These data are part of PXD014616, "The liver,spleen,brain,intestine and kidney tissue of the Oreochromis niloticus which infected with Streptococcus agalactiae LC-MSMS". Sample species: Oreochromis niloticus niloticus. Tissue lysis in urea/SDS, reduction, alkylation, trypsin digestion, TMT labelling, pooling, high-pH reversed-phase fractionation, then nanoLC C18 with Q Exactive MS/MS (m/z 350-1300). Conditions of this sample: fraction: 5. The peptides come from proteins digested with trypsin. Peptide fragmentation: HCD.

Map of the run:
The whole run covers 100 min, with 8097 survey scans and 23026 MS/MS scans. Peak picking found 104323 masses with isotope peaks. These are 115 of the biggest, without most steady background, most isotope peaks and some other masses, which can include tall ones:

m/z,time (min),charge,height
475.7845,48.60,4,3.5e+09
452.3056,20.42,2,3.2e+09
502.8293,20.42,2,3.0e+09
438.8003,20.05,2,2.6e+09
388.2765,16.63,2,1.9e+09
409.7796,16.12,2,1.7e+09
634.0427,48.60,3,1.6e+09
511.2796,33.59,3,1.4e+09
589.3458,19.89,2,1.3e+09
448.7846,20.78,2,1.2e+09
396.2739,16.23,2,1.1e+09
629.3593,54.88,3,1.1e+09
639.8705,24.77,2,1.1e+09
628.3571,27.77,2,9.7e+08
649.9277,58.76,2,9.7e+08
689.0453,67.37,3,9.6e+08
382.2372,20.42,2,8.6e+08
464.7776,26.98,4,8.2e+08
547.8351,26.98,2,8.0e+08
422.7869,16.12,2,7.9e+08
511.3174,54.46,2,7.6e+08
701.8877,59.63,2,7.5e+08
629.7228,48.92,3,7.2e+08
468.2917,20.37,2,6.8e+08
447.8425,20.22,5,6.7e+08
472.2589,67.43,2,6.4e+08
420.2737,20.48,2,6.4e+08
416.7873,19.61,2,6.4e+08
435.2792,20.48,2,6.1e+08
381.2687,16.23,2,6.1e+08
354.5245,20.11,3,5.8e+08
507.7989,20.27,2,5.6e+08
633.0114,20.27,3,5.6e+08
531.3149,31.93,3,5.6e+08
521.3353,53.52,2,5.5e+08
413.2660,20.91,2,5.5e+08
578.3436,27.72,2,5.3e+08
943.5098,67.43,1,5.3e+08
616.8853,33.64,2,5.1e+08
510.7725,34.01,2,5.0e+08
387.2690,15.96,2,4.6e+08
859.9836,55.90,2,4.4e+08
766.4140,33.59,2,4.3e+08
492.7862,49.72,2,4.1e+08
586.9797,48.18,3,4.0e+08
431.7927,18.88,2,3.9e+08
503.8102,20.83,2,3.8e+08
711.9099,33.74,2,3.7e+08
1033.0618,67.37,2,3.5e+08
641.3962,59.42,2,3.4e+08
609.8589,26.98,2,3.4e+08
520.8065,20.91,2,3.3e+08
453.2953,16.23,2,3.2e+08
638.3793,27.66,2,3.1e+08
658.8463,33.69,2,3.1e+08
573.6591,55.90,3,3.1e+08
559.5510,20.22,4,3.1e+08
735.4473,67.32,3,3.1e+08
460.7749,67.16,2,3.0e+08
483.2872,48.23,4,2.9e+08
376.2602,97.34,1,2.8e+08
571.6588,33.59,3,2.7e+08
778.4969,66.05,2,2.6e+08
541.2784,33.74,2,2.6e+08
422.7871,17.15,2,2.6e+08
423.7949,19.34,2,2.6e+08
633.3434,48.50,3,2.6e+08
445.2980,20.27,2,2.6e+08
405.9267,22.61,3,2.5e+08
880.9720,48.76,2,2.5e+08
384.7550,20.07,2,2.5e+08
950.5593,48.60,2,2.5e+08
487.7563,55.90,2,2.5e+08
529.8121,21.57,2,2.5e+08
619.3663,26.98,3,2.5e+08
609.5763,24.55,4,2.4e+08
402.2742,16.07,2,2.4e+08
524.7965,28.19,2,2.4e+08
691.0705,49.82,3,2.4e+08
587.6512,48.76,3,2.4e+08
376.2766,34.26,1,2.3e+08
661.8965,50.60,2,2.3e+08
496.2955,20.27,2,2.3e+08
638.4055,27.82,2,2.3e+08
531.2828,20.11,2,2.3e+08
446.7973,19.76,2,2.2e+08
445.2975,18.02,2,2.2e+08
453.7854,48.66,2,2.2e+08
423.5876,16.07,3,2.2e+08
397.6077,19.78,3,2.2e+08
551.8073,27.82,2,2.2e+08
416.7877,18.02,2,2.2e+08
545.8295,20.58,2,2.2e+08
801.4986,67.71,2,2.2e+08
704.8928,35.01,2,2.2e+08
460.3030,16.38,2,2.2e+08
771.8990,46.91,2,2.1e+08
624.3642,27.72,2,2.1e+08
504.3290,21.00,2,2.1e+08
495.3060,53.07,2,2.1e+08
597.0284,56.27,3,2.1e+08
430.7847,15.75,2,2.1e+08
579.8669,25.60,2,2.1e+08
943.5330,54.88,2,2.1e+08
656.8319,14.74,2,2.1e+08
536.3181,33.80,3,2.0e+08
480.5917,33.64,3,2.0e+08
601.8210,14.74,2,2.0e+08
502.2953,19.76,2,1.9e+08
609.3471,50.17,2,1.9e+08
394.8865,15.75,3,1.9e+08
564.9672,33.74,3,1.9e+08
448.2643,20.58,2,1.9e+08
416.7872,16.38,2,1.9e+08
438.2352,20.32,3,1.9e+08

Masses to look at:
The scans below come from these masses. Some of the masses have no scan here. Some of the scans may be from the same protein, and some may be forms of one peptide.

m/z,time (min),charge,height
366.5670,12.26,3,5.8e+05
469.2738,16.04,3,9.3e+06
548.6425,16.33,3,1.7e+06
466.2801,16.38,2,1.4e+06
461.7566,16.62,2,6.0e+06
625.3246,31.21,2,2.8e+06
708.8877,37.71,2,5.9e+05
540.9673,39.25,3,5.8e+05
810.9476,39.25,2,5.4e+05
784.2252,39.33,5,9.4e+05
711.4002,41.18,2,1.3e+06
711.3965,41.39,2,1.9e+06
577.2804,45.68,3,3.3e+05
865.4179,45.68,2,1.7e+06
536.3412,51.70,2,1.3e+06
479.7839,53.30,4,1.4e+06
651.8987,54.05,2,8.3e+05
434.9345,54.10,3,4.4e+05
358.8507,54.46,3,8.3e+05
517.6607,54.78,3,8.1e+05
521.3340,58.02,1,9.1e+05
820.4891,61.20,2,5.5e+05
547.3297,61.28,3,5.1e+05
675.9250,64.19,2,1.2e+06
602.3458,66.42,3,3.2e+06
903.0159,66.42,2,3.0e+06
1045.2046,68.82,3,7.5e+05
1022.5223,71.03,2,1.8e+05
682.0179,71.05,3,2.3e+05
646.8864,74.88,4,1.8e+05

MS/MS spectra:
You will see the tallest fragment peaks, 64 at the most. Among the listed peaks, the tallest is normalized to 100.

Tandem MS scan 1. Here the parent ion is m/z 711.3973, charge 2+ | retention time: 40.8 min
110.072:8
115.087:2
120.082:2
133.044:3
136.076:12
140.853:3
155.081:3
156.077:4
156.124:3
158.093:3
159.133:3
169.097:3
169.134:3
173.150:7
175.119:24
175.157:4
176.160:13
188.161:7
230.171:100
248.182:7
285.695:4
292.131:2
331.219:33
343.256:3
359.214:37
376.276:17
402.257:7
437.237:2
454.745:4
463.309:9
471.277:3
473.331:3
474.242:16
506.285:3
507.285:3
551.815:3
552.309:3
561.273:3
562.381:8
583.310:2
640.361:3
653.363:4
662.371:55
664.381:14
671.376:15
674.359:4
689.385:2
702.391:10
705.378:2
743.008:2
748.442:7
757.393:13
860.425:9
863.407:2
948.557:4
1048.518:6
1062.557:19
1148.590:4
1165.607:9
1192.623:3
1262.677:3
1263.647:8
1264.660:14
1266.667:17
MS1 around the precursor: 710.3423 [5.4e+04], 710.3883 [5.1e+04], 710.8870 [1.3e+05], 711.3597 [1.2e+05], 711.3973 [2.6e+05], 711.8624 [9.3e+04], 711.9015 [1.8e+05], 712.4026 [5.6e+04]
Interpreted peaks: 230.171 whole tag, 331.219 a1+, 359.214 b1+, 376.276 y1+, 463.309 y2+, 474.242 b2+, 561.273 b3+, 562.381 y3+, 674.359 b4+, 702.391 precursor-H2O++, 748.442 y5+, 860.425 b6+, 948.557 y7+
Best hit: (+229.16)-EDSLGEVSK(+229.16) 0.99
Protein: Spectrin beta chain (SPTB, A0A669F657)

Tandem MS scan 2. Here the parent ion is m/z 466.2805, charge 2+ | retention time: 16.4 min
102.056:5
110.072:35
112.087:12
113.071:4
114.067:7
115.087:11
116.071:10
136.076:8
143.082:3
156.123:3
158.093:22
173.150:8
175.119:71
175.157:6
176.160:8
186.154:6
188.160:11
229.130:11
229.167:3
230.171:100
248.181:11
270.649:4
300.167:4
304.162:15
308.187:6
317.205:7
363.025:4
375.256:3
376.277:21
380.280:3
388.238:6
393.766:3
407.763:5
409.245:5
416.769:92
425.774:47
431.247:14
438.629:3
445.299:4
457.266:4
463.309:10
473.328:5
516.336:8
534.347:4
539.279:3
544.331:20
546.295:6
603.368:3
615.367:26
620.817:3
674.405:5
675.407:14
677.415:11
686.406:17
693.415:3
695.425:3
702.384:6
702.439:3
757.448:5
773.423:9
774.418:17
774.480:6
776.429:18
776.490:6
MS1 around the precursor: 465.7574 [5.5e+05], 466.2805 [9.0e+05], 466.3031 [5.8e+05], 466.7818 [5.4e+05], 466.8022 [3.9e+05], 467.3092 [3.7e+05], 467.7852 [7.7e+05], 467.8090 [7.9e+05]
Interpreted peaks: 112.087 immonium R-NH3, 158.093 y1-NH3+, 175.119 y1+, 229.130 y2-NH3+, 230.171 whole tag, 300.167 y3-NH3+, 308.187 y6++, 317.205 b1+, 431.247 b2+, 516.336 a3+, 544.331 b3+, 615.367 b4+, 686.406 b5+, 757.448 b6+
Best hit: (+229.16)-SNLAAAR 0.75
Protein: U1-type domain-containing protein (znf318, A0A669DZ87), if the peptide is right

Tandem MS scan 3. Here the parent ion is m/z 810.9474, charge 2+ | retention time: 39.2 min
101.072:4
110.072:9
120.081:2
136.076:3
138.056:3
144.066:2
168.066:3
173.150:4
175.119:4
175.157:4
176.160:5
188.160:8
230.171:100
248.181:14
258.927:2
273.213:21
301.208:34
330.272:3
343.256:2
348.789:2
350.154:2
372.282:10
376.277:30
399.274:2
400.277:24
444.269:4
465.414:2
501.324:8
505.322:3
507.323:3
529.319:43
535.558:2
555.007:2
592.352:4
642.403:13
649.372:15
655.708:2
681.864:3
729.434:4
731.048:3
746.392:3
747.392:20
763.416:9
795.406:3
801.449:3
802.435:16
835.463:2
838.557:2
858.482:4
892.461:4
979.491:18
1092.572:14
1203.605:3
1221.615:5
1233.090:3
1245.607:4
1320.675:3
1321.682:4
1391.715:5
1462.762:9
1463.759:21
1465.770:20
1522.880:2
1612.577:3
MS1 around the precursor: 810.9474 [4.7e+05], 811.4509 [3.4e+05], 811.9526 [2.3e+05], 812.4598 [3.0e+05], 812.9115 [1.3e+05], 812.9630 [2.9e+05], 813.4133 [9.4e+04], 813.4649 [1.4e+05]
Interpreted peaks: 230.171 whole tag, 273.213 a1+, 301.208 b1+, 372.282 a2+, 376.277 y1+, 400.277 b2+, 501.324 a3+, 505.322 y2+, 529.319 b3+, 592.352 y3+, 642.403 b4+, 649.372 y4+, 729.434 b5+, 746.392 y5-NH3+, 763.416 y5+, 802.435 precursor-NH3++, 858.482 b6+, 892.461 y6+, 979.491 y7+, 1092.572 y8+, 1203.605 y9-H2O+, 1221.615 y9+, 1245.607 b10+, 1320.675 y10+, 1321.682 y10+ isotope
Best hit: (+229.16)-AVELSENGSEK(+229.16) 0.99
Protein: Ubiquitin carboxyl-terminal hydrolase 7 (USP7, I3KF52)

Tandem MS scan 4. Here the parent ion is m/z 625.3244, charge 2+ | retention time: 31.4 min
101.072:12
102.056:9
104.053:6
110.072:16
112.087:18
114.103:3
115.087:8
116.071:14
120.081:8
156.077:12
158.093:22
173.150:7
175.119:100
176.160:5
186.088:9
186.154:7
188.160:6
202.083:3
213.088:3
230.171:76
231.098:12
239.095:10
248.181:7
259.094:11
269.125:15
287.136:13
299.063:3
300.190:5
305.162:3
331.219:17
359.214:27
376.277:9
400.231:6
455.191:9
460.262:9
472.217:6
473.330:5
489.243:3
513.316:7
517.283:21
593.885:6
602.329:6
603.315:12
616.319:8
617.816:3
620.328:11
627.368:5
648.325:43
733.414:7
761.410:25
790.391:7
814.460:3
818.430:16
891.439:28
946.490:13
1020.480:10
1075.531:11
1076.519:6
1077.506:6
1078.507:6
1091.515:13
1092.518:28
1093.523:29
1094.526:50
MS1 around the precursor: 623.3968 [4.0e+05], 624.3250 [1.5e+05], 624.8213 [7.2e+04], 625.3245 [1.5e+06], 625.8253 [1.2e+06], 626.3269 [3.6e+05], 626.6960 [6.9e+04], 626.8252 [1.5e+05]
Interpreted peaks: 101.072 immonium Q, 102.056 immonium E, 104.053 immonium M, 112.087 immonium R-NH3, 158.093 y1-NH3+, 175.119 y1+, 186.088 internal GQ, 230.171 whole tag, 287.136 y2-NH3+, 331.219 a1+, 359.214 b1+, 460.262 b2+, 472.217 y4-NH3+, 489.243 y4+, 517.283 b3+, 602.329 y5+, 616.319 precursor-H2O++, 620.328 a4+, 648.325 b4+, 733.414 a5+, 761.410 b5+, 790.391 y7+, 818.430 b6+, 891.439 y8+, 946.490 b7+, 1075.531 b8+
Best hit: (+229.16)-ETGMLGQER 0.99
Protein: Spectrin beta chain (SPTB, A0A669F657)

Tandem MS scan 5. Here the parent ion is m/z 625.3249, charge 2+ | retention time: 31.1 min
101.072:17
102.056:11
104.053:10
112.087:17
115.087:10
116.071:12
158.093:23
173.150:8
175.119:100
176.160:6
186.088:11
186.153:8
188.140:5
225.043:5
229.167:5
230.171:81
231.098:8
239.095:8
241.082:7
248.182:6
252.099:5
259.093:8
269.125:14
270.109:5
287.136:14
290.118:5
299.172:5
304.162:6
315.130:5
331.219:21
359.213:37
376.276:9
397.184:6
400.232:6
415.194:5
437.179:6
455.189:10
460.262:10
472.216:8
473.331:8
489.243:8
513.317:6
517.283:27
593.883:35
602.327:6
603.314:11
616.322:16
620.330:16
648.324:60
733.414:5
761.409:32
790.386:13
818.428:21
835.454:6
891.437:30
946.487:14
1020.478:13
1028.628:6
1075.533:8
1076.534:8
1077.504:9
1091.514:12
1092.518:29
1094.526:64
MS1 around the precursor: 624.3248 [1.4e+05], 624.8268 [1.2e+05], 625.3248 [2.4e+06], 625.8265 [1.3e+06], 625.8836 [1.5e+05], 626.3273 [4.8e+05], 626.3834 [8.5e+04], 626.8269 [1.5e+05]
The same precursor as scan 4 and at about the same time. Shared peaks include scan 4's b6+, b7+, b8+, y1+, y4+, y5+, y7+ and y8+.
Interpreted peaks: 101.072 immonium Q, 102.056 immonium E, 104.053 immonium M, 112.087 immonium R-NH3, 158.093 y1-NH3+, 175.119 y1+, 186.088 internal GQ, 230.171 whole tag, 287.136 y2-NH3+, 290.118 internal TGM, 299.172 internal LGQ, 304.162 y2+, 315.130 internal GQE, 331.219 a1+, 359.213 b1+, 415.194 y3-NH3+, 460.262 b2+, 472.216 y4-NH3+, 489.243 y4+, 517.283 b3+, 602.327 y5+, 616.322 precursor-H2O++, 620.330 a4+, 648.324 b4+, 733.414 a5+, 761.409 b5+, 790.386 y7+, 818.428 b6+, 891.437 y8+, 946.487 b7+, 1075.533 b8+, 1076.534 b8+ isotope
Best hit: (+229.16)-ETGMLGQER 0.99
Protein: Spectrin beta chain (SPTB, A0A669F657)

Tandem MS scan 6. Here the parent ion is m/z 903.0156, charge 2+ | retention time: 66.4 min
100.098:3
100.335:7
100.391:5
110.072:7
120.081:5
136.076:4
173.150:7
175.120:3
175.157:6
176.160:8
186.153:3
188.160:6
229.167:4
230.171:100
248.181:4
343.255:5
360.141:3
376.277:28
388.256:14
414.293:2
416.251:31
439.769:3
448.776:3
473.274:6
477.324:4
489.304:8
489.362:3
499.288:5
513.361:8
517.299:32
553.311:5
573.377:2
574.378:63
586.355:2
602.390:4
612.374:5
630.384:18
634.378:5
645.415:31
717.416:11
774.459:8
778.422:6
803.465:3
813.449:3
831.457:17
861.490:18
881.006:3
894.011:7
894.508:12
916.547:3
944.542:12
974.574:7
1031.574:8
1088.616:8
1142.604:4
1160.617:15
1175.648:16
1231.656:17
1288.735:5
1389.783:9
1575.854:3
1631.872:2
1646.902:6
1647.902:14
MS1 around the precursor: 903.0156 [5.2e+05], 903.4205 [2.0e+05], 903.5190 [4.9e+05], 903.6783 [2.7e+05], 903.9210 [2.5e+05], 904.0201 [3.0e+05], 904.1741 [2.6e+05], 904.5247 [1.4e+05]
Interpreted peaks: 230.171 whole tag, 376.277 y1+, 388.256 a1+, 416.251 b1+, 477.324 y2+, 489.304 a2+, 499.288 b2-H2O+, 517.299 b2+, 574.378 y3+, 602.390 a3+, 612.374 b3-H2O+, 630.384 b3+, 645.415 y4+, 717.416 b4+, 774.459 y5+, 803.465 a5+, 813.449 b5-H2O+, 831.457 b5+, 861.490 y6+, 894.011 precursor-H2O++, 894.508 precursor-NH3++, 916.547 a6+, 944.542 b6+, 974.574 y7+, 1031.574 b7+, 1088.616 y8+, 1142.604 b8-H2O+, 1160.617 b8+, 1175.648 y9+, 1231.656 b9+, 1288.735 y10+, 1389.783 y11+
Best hit: (+229.16)-WTISNLSEAPTK(+229.16) 0.99
Protein: MICOS complex subunit MIC13 (micos13, A0A669CWS9)

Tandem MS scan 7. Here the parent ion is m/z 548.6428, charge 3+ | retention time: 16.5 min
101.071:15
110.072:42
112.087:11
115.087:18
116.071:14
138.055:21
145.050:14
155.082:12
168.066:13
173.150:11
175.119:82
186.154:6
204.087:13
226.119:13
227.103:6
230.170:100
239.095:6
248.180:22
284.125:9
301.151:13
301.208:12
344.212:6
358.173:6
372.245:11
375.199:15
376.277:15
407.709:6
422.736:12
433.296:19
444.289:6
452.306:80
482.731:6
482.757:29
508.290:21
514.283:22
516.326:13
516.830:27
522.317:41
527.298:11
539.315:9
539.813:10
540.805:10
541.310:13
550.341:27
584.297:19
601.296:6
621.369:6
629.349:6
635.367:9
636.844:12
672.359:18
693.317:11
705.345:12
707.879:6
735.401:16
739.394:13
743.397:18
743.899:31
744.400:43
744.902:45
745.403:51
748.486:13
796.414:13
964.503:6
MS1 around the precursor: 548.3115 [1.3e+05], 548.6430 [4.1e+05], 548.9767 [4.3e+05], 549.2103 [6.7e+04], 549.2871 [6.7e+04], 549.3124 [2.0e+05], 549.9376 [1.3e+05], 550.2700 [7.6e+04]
Interpreted peaks: 112.087 immonium R-NH3, 175.119 y1+, 230.170 whole tag, 301.151 y5++, 301.208 b1+, 358.173 y3-NH3+, 372.245 b2+, 375.199 y3+, 508.290 y7++, 522.317 b7++, 601.296 y5+, 629.349 b5+, 635.367 b9++, 636.844 y10++, 672.359 y11++, 735.401 b11++
Best hit: (+229.16)-AAGAEGK(+229.16)PEAER 0.98
Protein: Spectrin beta chain (SPTB, A0A669F657)

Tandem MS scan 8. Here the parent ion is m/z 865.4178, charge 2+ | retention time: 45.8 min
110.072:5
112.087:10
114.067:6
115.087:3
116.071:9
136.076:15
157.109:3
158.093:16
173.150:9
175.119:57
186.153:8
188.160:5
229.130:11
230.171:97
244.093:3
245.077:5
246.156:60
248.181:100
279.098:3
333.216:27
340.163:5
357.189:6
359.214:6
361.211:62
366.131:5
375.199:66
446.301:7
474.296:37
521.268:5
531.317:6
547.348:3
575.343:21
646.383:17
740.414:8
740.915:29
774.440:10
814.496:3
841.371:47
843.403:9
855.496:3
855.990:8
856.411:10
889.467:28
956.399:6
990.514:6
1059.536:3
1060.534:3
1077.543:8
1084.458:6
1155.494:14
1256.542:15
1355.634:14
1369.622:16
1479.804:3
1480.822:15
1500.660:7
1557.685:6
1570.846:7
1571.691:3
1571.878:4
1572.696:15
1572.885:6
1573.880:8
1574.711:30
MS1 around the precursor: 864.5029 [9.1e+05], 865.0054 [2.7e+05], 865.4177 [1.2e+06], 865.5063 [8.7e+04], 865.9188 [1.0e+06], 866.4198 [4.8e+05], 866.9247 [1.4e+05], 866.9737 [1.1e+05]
Interpreted peaks: 112.087 immonium R-NH3, 136.076 immonium Y, 157.109 y1-H2O+, 158.093 y1-NH3+, 175.119 y1+, 229.130 y2-NH3+, 230.171 whole tag, 244.093 internal QD, 245.077 internal DE, 246.156 y2+, 279.098 internal YD, 333.216 a1+, 357.189 y3-H2O+, 361.211 b1+, 366.131 internal SYD, 375.199 y3+, 446.301 a2+, 474.296 b2+, 547.348 a3+, 575.343 b3+, 646.383 b4+, 774.440 b5+, 841.371 y7+, 856.411 precursor-H2O++, 889.467 b6+, 956.399 y8+, 990.514 b7+, 1059.536 b8-H2O+, 1060.534 b8-H2O+ isotope, 1077.543 b8+, 1084.458 y9+, 1155.494 y10+, 1256.542 y11+, 1355.634 b10+, 1369.622 y12+
Best hit: (+229.16)-MLTAQDTSYDEAR 0.99
Protein: Spectrin beta chain (SPTB, A0A669F657)

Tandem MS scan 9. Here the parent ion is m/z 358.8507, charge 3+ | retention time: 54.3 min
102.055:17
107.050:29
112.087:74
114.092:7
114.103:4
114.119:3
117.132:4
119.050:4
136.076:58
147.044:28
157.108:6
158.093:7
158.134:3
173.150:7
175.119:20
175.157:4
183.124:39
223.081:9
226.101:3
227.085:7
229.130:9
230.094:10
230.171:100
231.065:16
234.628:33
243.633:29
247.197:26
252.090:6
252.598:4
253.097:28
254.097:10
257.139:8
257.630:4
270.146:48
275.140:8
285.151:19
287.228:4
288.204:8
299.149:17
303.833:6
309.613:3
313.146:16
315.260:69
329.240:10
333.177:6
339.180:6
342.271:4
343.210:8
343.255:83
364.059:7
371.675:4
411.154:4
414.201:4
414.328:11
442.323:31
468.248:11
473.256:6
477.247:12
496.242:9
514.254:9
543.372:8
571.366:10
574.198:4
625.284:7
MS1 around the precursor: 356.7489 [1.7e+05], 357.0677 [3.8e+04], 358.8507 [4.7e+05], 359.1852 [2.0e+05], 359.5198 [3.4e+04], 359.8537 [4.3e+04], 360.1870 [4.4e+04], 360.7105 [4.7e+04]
Interpreted peaks: none made
Best hit: unidentified

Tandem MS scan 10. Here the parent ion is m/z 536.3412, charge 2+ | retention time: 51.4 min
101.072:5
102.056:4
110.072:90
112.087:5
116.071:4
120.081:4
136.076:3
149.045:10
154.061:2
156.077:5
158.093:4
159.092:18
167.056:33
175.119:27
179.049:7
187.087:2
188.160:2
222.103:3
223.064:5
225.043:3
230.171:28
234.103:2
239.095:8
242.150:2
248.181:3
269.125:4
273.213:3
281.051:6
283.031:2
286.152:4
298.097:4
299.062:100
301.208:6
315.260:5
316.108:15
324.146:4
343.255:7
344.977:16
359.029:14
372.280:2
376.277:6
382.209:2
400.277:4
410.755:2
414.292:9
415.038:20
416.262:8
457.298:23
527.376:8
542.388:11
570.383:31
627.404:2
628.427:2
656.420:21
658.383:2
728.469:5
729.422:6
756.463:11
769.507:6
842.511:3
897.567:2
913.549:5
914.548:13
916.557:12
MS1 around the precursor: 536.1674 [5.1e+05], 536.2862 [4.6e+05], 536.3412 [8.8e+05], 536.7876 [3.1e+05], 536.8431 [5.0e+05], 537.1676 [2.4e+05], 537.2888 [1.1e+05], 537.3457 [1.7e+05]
Interpreted peaks: 102.056 immonium E, 112.087 immonium R-NH3, 158.093 y1-NH3+, 175.119 y1+, 230.171 whole tag, 286.152 y3-NH3+, 315.260 a1+, 343.255 b1+, 414.292 b2+, 416.262 y4+, 527.376 b3+, 628.427 a4+, 656.420 b4+, 658.383 y6+, 729.422 y7+, 769.507 b5+, 897.567 b7+
Best hit: (+229.16)-LALELAGR 0.98
Protein: Uncharacterized LOC109195150 (LOC109201996, A0A669DS79)

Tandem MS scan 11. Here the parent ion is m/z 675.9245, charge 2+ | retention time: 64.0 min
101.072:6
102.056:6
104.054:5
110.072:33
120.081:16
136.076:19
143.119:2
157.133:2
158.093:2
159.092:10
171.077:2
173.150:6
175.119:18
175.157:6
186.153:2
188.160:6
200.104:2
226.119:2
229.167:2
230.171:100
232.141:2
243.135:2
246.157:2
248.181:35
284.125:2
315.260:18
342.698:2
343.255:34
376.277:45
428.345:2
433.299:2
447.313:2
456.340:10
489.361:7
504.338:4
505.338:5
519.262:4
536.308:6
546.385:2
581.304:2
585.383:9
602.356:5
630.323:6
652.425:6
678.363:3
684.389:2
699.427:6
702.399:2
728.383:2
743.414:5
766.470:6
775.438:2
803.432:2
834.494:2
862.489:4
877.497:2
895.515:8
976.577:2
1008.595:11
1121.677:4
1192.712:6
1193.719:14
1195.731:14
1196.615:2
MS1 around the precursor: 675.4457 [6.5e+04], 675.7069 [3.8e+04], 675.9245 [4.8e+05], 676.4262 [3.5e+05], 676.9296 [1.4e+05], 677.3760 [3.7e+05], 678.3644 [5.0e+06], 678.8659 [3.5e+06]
Interpreted peaks: 102.056 immonium E, 136.076 immonium Y, 230.171 whole tag, 315.260 a1+, 343.255 b1+, 376.277 y1+, 428.345 a2+, 456.340 b2+, 489.361 y2+, 585.383 b3+, 652.425 y3+, 699.427 b4+, 766.470 y4+, 834.494 a5+, 862.489 b5+, 877.497 y5-H2O+, 895.515 y5+, 1008.595 y6+
Best hit: (+229.16)-IIENYLK(+229.16) 0.85; alternatively (+229.16)-ILENYLK(+229.16) 0.15
The I/L forms fit the peaks equally well.
Protein: Poly [ADP-ribose] polymerase (PARP3, I3KS09)

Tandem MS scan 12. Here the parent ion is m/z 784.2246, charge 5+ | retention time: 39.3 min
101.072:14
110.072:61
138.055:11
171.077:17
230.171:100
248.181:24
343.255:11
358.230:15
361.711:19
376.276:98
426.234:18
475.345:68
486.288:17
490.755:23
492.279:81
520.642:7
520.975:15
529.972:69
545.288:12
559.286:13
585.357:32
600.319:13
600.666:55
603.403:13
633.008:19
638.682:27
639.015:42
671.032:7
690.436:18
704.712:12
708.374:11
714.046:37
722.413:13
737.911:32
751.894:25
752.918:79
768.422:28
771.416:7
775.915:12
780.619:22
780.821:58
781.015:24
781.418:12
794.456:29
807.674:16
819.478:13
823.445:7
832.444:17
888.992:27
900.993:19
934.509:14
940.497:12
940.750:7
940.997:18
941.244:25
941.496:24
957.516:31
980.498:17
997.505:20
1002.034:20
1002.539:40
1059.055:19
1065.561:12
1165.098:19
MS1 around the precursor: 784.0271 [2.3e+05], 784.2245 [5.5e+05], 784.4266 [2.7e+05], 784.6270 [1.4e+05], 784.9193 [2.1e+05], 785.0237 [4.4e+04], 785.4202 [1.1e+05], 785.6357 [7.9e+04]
Interpreted peaks: 101.072 immonium Q, 110.072 immonium H, 230.171 whole tag, 358.230 b1+, 361.711 b4++, 376.276 y1+, 426.234 b5++, 475.345 y2+, 486.288 b2+, 490.755 b6++, 492.279 b8+++, 529.972 b9+++, 559.286 b7++, 585.357 b3+, 600.666 b11+++, 603.403 y3+, 638.682 b12+++, 639.015 b12+++ isotope, 671.032 b13+++, 690.436 y4+, 714.046 b14+++, 722.413 b4+, 737.911 b8++, 768.422 y9++, 780.619 precursor-NH3^5, 780.821 precursor-NH3^5 isotope, 781.015 precursor-NH3^5 2nd isotope, 794.456 b9++, 819.478 y5+, 823.445 y10-H2O++, 832.444 y10++, 888.992 y11++, 934.509 y6+, 957.516 b12++, 980.498 b6+, 1002.034 y13++, 1002.539 y13++ isotope, 1059.055 y14++, 1065.561 y21+++, 1165.098 y16++
Best hit: (+229.16)-QQVHEEHK(+229.16)IPDNPELQK(+229.16)EDDESQVK(+229.16) with an M+1 precursor 0.99
Protein: SEC23 interacting protein (SEC23IP, I3JVR8)

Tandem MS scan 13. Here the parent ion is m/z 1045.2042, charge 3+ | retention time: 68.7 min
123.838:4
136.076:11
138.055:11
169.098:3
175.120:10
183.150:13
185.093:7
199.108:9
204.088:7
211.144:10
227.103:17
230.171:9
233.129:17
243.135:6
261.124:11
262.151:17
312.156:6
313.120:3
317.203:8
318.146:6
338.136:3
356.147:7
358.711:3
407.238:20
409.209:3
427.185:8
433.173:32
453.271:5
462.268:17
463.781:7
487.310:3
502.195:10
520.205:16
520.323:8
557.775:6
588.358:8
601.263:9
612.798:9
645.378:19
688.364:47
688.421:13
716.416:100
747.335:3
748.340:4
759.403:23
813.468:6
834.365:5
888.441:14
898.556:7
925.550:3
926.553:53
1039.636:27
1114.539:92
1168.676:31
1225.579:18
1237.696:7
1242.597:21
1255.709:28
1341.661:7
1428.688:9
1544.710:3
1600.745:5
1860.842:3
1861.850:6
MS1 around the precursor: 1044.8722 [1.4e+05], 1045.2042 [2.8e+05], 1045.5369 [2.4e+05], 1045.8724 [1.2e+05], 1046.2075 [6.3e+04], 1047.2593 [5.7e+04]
Interpreted peaks: none made
Best hit: unknown

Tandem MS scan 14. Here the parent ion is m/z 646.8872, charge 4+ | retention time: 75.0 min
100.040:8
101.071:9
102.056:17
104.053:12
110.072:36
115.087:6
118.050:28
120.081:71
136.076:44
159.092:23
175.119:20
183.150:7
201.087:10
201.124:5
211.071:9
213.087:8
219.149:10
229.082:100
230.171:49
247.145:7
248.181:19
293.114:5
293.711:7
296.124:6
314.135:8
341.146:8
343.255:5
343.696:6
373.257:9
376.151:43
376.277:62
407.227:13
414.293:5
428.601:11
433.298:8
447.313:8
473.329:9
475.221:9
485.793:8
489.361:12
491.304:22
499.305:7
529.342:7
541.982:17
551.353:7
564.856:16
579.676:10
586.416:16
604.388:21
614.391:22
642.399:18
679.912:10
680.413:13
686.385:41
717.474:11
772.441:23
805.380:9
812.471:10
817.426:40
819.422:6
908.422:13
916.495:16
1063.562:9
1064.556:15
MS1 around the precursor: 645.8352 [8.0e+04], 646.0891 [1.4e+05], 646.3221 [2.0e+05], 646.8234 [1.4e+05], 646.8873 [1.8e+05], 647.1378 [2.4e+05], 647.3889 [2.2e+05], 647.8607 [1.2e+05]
Interpreted peaks: 102.056 immonium E, 104.053 immonium M, 110.072 immonium H, 120.081 immonium F, 230.171 whole tag, 341.146 internal PEN, 343.255 b1+, 376.277 y1+, 407.227 b5++, 414.293 b2+, 428.601 b7+++, 491.304 y2+, 541.982 b10+++, 551.353 b3+, 579.676 b11+++, 604.388 y3+, 642.399 b7++, 680.413 b4-H2O+, 717.474 y4+, 812.471 b10++
Best hit: (+229.16)-IAHFDLK(+229.16)PENIMLLDK(+229.16) 0.99
Protein: non-specific serine/threonine protein kinase (dapk2a, I3KCX3)

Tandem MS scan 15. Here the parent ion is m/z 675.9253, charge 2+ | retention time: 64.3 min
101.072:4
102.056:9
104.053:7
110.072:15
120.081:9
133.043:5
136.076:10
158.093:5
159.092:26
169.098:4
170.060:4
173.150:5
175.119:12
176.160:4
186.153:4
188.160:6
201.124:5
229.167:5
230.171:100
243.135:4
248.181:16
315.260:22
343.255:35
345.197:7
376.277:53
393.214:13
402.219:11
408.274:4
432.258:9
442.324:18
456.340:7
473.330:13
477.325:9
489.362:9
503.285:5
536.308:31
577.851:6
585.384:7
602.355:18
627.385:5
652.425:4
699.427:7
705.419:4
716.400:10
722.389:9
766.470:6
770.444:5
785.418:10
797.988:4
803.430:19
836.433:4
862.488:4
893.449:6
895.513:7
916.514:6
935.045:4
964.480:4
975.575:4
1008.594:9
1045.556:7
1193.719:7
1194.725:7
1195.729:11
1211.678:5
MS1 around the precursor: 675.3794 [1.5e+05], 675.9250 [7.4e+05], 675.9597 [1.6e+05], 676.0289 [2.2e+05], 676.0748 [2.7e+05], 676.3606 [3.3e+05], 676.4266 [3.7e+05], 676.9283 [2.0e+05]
The same precursor as scan 11 and at about the same time. Shared peaks include scan 11's b4+, b5+, y1+, y2+, y3+, y4+, y5+ and y6+.
Interpreted peaks: 102.056 immonium E, 136.076 immonium Y, 230.171 whole tag, 315.260 a1+, 343.255 b1+, 376.277 y1+, 456.340 b2+, 489.362 y2+, 585.384 b3+, 652.425 y3+, 699.427 b4+, 766.470 y4+, 862.488 b5+, 895.513 y5+, 975.575 b6+, 1008.594 y6+
Best hit: (+229.16)-IIENYLK(+229.16) 0.85; alternatively (+229.16)-ILENYLK(+229.16) 0.15
The I/L forms fit the peaks equally well.
Protein: Poly [ADP-ribose] polymerase (PARP3, I3KS09)

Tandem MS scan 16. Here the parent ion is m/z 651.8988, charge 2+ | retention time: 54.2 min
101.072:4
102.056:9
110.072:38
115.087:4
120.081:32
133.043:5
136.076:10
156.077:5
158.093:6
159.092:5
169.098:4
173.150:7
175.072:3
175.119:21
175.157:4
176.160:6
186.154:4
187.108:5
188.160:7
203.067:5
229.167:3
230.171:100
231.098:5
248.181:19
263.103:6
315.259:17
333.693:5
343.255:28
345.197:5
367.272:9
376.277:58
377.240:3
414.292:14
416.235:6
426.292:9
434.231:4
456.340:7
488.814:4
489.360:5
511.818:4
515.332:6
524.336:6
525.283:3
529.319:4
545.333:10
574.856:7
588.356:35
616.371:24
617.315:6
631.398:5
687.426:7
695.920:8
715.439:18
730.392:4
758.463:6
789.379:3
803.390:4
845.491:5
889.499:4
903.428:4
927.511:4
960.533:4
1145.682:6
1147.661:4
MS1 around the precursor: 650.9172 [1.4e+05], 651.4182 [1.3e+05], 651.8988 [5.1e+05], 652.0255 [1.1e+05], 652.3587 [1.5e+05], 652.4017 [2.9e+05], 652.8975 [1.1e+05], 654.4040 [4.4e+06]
Interpreted peaks: 230.171 whole tag, 315.259 a1+, 343.255 b1+, 376.277 y1+, 414.292 b2+, 545.333 b3+, 588.356 y3+, 616.371 b4+, 687.426 y4+, 715.439 b5+, 758.463 y5+, 889.499 y6+, 927.511 b7+, 960.533 y7+
Best hit: (+229.16)-LAMAVPDK(+229.16) 0.99
Protein: 1,4-alpha-glucan branching enzyme (GBE1, I3JE20)

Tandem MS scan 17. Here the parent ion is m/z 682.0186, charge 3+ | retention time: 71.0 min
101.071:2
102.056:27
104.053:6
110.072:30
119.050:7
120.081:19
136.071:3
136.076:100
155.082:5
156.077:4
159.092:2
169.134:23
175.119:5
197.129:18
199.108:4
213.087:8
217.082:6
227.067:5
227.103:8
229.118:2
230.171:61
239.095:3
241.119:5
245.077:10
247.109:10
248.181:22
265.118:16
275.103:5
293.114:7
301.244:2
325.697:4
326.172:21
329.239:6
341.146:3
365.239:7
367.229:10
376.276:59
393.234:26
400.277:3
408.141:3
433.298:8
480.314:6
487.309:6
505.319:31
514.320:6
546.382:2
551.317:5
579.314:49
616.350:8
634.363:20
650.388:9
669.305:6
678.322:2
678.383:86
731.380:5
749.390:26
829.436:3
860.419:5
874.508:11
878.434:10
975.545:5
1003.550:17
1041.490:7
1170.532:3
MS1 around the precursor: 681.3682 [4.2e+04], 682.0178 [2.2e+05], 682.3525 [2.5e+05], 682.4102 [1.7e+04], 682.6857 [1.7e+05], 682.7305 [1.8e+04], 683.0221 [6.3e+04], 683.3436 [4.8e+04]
Interpreted peaks: 102.056 immonium E, 136.076 immonium Y, 159.092 immonium W, 169.134 internal VP-CO, 197.129 internal VP, 217.082 internal ED-CO, 227.067 internal ED-H2O, 229.118 internal VE, 230.171 whole tag, 245.077 internal ED, 265.118 internal EY-CO, 275.103 internal EY-H2O, 293.114 internal EY, 326.172 internal PVE, 365.239 a1+, 376.276 y1+, 393.234 b1+, 408.141 internal YED, 487.309 y2-H2O+, 505.319 y2+, 551.317 a2+, 579.314 b2+, 616.350 y3-H2O+, 634.363 y3+, 650.388 a3+, 678.383 b3+, 731.380 y4-H2O+, 749.390 y4+, 860.419 y5-H2O+, 874.508 b5+, 878.434 y5+, 1003.550 b6+, 1041.490 y6+, 1170.532 y7+
Best hit: (+229.16)-YWVPVEYEDEEK(+229.16) 0.99
Protein: Protein flightless-1 homolog (FLII, I3KEY9)

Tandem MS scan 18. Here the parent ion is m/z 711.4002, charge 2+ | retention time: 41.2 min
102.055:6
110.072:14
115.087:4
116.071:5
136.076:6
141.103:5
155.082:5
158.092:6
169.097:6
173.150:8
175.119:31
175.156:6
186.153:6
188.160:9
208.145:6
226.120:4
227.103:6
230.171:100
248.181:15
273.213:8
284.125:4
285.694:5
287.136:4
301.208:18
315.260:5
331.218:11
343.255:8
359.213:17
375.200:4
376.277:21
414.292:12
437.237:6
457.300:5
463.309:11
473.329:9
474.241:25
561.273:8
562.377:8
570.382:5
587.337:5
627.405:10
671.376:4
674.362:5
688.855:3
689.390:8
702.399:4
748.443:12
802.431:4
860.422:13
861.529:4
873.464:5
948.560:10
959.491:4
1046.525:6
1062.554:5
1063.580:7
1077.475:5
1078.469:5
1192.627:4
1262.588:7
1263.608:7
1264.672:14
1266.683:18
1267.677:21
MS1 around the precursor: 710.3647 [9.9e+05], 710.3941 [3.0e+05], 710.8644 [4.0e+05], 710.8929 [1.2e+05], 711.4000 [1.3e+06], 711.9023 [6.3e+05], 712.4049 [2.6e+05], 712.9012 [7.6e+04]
Same precursor as scan 1 and at about the same time. The peaks in common include that scan's b3+, b4+, b6+, y1+, y2+, y3+, y5+ and y7+.
Interpreted peaks: 102.055 immonium E, 230.171 whole tag, 331.218 a1+, 359.213 b1+, 376.277 y1+, 463.309 y2+, 474.241 b2+, 561.273 b3+, 562.377 y3+, 674.362 b4+, 702.399 precursor-H2O++, 748.443 y5+, 860.422 b6+, 861.529 y6+, 948.560 y7+, 959.491 b7+, 1046.525 b8+, 1063.580 y8+
Best hit: (+229.16)-EDSLGEVSK(+229.16) 0.99
Protein: Spectrin beta chain (SPTB, A0A669F657)

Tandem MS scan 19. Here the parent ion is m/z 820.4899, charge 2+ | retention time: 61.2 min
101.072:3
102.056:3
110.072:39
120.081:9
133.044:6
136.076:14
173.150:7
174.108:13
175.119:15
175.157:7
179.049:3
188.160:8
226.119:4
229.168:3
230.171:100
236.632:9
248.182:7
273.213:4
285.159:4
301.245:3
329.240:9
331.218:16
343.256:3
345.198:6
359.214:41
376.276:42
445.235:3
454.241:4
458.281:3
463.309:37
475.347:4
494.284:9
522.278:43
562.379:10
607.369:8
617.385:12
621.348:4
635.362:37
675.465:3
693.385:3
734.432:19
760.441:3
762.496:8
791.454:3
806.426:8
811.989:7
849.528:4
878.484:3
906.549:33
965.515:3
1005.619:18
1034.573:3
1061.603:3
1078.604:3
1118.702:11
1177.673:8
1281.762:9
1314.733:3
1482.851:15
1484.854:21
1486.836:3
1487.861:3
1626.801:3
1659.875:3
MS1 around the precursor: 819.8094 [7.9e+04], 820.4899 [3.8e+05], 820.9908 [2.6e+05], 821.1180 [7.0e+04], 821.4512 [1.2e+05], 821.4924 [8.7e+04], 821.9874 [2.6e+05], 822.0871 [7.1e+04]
Interpreted peaks: 102.056 immonium E, 136.076 immonium Y, 230.171 whole tag, 331.218 a1+, 359.214 b1+, 376.276 y1+, 463.309 y2+, 494.284 a2+, 522.278 b2+, 562.379 y3+, 607.369 a3+, 635.362 b3+, 675.465 y4+, 734.432 b4+, 762.496 y5+, 791.454 b5+, 849.528 y6+, 878.484 b6+, 906.549 y7+, 965.515 b7+, 1005.619 y8+, 1078.604 b8+, 1118.702 y9+, 1177.673 b9+, 1281.762 y10+
Best hit: (+229.16)-EYLVGSSLVSK(+229.16) 0.99
Protein: Rho GTPase activating protein 4a (ARHGAP4, I3K1V2)

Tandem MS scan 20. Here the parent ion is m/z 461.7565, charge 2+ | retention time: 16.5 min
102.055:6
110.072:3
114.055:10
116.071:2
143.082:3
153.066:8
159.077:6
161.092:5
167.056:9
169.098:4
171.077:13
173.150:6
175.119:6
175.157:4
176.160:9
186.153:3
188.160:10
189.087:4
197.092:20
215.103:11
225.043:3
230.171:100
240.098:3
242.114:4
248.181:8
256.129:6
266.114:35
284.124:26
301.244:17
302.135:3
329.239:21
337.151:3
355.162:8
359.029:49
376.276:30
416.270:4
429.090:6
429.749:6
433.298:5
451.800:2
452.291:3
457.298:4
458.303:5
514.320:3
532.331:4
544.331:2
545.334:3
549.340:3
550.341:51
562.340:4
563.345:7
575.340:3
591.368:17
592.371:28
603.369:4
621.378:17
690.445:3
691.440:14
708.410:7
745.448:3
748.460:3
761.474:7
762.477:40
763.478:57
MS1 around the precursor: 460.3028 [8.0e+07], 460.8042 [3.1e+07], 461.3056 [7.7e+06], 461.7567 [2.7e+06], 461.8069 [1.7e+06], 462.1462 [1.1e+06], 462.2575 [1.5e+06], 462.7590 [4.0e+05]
Interpreted peaks: 114.055 b1+, 197.092 b2-H2O+, 215.103 b2+, 230.171 whole tag, 284.124 b3-H2O+, 302.135 b3+, 355.162 b4-H2O+, 376.276 y1+, 532.331 y3-H2O+, 550.341 y3+, 603.369 y4-H2O+, 621.378 y4+, 708.410 y5+
Best hit: (+42.01)-ATSASSK(+229.16) 0.75
Protein: Glutamine synthetase (GLUL, I3KSV7), if the peptide is right

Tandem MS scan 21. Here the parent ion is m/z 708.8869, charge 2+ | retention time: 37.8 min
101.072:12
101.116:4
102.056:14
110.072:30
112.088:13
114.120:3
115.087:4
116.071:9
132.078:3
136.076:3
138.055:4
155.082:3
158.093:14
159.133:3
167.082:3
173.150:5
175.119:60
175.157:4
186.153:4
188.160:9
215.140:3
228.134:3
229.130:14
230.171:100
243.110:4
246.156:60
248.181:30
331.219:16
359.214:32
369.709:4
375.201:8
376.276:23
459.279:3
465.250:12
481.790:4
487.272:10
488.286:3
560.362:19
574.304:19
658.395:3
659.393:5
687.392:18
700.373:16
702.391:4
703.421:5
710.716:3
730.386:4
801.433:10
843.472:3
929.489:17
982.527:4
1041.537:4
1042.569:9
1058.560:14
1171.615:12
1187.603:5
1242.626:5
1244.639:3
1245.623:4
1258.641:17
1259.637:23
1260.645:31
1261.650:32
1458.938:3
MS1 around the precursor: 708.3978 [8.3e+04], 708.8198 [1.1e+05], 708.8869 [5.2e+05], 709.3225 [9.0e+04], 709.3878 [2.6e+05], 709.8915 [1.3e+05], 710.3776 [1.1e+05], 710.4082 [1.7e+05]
Interpreted peaks: 101.072 immonium Q, 102.056 immonium E, 112.088 immonium R-NH3, 158.093 y1-NH3+, 175.119 y1+, 228.134 internal IN, 229.130 y2-NH3+, 230.171 whole tag, 243.110 internal NQ, 246.156 y2+, 331.219 a1+, 359.214 b1+, 375.201 y3+, 459.279 a2+, 487.272 b2+, 488.286 y4+, 574.304 b3+, 659.393 a4+, 687.392 b4+, 700.373 precursor-NH3++, 730.386 y6+, 801.433 b5+, 843.472 y7+, 929.489 b6+, 1041.537 y9-NH3+, 1042.569 b7+, 1058.560 y9+, 1171.615 b8+
Best hit: (+229.16)-EQSINQLEAR 0.99
Protein: Golgin A3 (GOLGA3, I3JYM1)

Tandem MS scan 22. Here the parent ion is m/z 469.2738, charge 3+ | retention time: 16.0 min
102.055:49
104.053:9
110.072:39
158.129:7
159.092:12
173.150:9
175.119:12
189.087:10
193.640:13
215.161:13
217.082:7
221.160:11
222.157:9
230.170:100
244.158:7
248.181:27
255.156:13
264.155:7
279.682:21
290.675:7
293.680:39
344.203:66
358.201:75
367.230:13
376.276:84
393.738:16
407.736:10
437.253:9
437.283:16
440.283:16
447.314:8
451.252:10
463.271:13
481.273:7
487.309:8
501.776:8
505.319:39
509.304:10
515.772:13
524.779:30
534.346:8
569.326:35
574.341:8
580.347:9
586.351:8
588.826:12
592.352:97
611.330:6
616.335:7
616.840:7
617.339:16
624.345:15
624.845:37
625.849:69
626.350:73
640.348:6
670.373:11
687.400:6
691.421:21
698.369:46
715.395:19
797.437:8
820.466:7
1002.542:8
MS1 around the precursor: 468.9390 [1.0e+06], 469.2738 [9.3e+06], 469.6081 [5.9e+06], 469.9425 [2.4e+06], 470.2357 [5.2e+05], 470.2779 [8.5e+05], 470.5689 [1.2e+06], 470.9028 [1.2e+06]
Interpreted peaks: 102.055 immonium E, 189.087 internal SE-CO, 193.640 b1++, 217.082 internal SE, 230.170 whole tag, 244.158 y2-H2O++, 293.680 b3++, 358.201 b4++, 376.276 y1+, 407.736 b5++, 440.283 b2-NH3+, 451.252 b6++, 463.271 precursor-H2O+++, 487.309 y2-H2O+, 505.319 y2+, 515.772 b7++, 569.326 b3-NH3+, 574.341 y3-H2O+, 586.351 b3+, 592.352 y3+, 687.400 a4+, 691.421 y4+, 698.369 b4-NH3+, 715.395 b4+, 797.437 b5-NH3+, 820.466 y5+, 1002.542 y7-H2O+
Best hit: (+229.16)-RAEEVSEK(+229.16) 0.99
Protein: Spectrin beta chain (SPTB, A0A669F657)

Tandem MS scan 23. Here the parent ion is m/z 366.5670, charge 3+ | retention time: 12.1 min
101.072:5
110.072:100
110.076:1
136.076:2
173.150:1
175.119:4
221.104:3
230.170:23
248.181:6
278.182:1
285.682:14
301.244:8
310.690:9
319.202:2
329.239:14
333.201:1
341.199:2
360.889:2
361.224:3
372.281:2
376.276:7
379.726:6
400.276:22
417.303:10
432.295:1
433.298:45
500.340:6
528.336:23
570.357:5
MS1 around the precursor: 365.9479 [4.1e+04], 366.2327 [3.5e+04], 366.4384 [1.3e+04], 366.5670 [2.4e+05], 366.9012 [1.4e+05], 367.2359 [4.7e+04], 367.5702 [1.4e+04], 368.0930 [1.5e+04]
Interpreted peaks: none made
Best hit: no reliable match

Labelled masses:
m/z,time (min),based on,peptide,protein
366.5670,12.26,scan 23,no label,-
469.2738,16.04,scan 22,(+229.16)-RAEEVSEK(+229.16),SPTB
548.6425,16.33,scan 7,(+229.16)-AAGAEGK(+229.16)PEAER,SPTB
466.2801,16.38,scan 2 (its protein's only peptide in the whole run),(+229.16)-SNLAAAR (uncertain),"znf318, if the peptide is right (rests on one peptide)"
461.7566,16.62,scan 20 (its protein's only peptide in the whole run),(+42.01)-ATSASSK(+229.16) (uncertain),"GLUL, if the peptide is right (rests on one peptide)"
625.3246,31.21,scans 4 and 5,(+229.16)-ETGMLGQER,SPTB
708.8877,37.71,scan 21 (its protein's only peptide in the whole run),(+229.16)-EQSINQLEAR,GOLGA3 (rests on one peptide)
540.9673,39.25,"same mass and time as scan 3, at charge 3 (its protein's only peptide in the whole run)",(+229.16)-AVELSENGSEK(+229.16),USP7 (rests on one peptide)
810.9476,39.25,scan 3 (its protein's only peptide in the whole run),(+229.16)-AVELSENGSEK(+229.16),USP7 (rests on one peptide)
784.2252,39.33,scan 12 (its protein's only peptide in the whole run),(+229.16)-QQVHEEHK(+229.16)IPDNPELQK(+229.16)EDDESQVK(+229.16) with an M+1 precursor,SEC23IP (rests on one peptide)
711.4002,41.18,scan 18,(+229.16)-EDSLGEVSK(+229.16),SPTB
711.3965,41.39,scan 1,(+229.16)-EDSLGEVSK(+229.16),SPTB
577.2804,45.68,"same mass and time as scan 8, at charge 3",(+229.16)-MLTAQDTSYDEAR,SPTB
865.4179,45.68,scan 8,(+229.16)-MLTAQDTSYDEAR,SPTB
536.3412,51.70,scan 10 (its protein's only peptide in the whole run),(+229.16)-LALELAGR,Uncharacterized LOC109195150 (A0A669DS79) (rests on one peptide)
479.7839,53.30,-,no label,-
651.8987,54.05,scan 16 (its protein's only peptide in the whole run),(+229.16)-LAMAVPDK(+229.16),GBE1 (rests on one peptide)
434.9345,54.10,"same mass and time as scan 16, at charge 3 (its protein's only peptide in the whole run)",(+229.16)-LAMAVPDK(+229.16),GBE1 (rests on one peptide)
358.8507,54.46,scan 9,no label,-
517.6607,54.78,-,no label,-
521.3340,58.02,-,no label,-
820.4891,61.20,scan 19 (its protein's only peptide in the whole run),(+229.16)-EYLVGSSLVSK(+229.16),ARHGAP4 (rests on one peptide)
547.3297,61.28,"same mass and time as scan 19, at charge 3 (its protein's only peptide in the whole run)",(+229.16)-EYLVGSSLVSK(+229.16),ARHGAP4 (rests on one peptide)
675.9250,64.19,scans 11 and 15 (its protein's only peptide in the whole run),(+229.16)-IIENYLK(+229.16),PARP3 (rests on one peptide)
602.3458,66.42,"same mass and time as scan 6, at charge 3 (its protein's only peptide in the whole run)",(+229.16)-WTISNLSEAPTK(+229.16),micos13 (rests on one peptide)
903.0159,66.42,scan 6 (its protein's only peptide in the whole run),(+229.16)-WTISNLSEAPTK(+229.16),micos13 (rests on one peptide)
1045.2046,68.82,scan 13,no label,-
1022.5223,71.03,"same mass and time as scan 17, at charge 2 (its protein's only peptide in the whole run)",(+229.16)-YWVPVEYEDEEK(+229.16),FLII (rests on one peptide)
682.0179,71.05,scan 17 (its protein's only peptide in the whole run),(+229.16)-YWVPVEYEDEEK(+229.16),FLII (rests on one peptide)
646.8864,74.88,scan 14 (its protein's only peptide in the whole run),(+229.16)-IAHFDLK(+229.16)PENIMLLDK(+229.16),dapk2a (rests on one peptide)

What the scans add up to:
- Scans 1, 4, 5, 7, 8, 18 and 22: 5 peptides of Spectrin beta chain (SPTB, A0A669F657). These scans cover residues 1056-1064, 1265-1272, 1297-1309, 1557-1568 and 1752-1760 of its 2402 residues.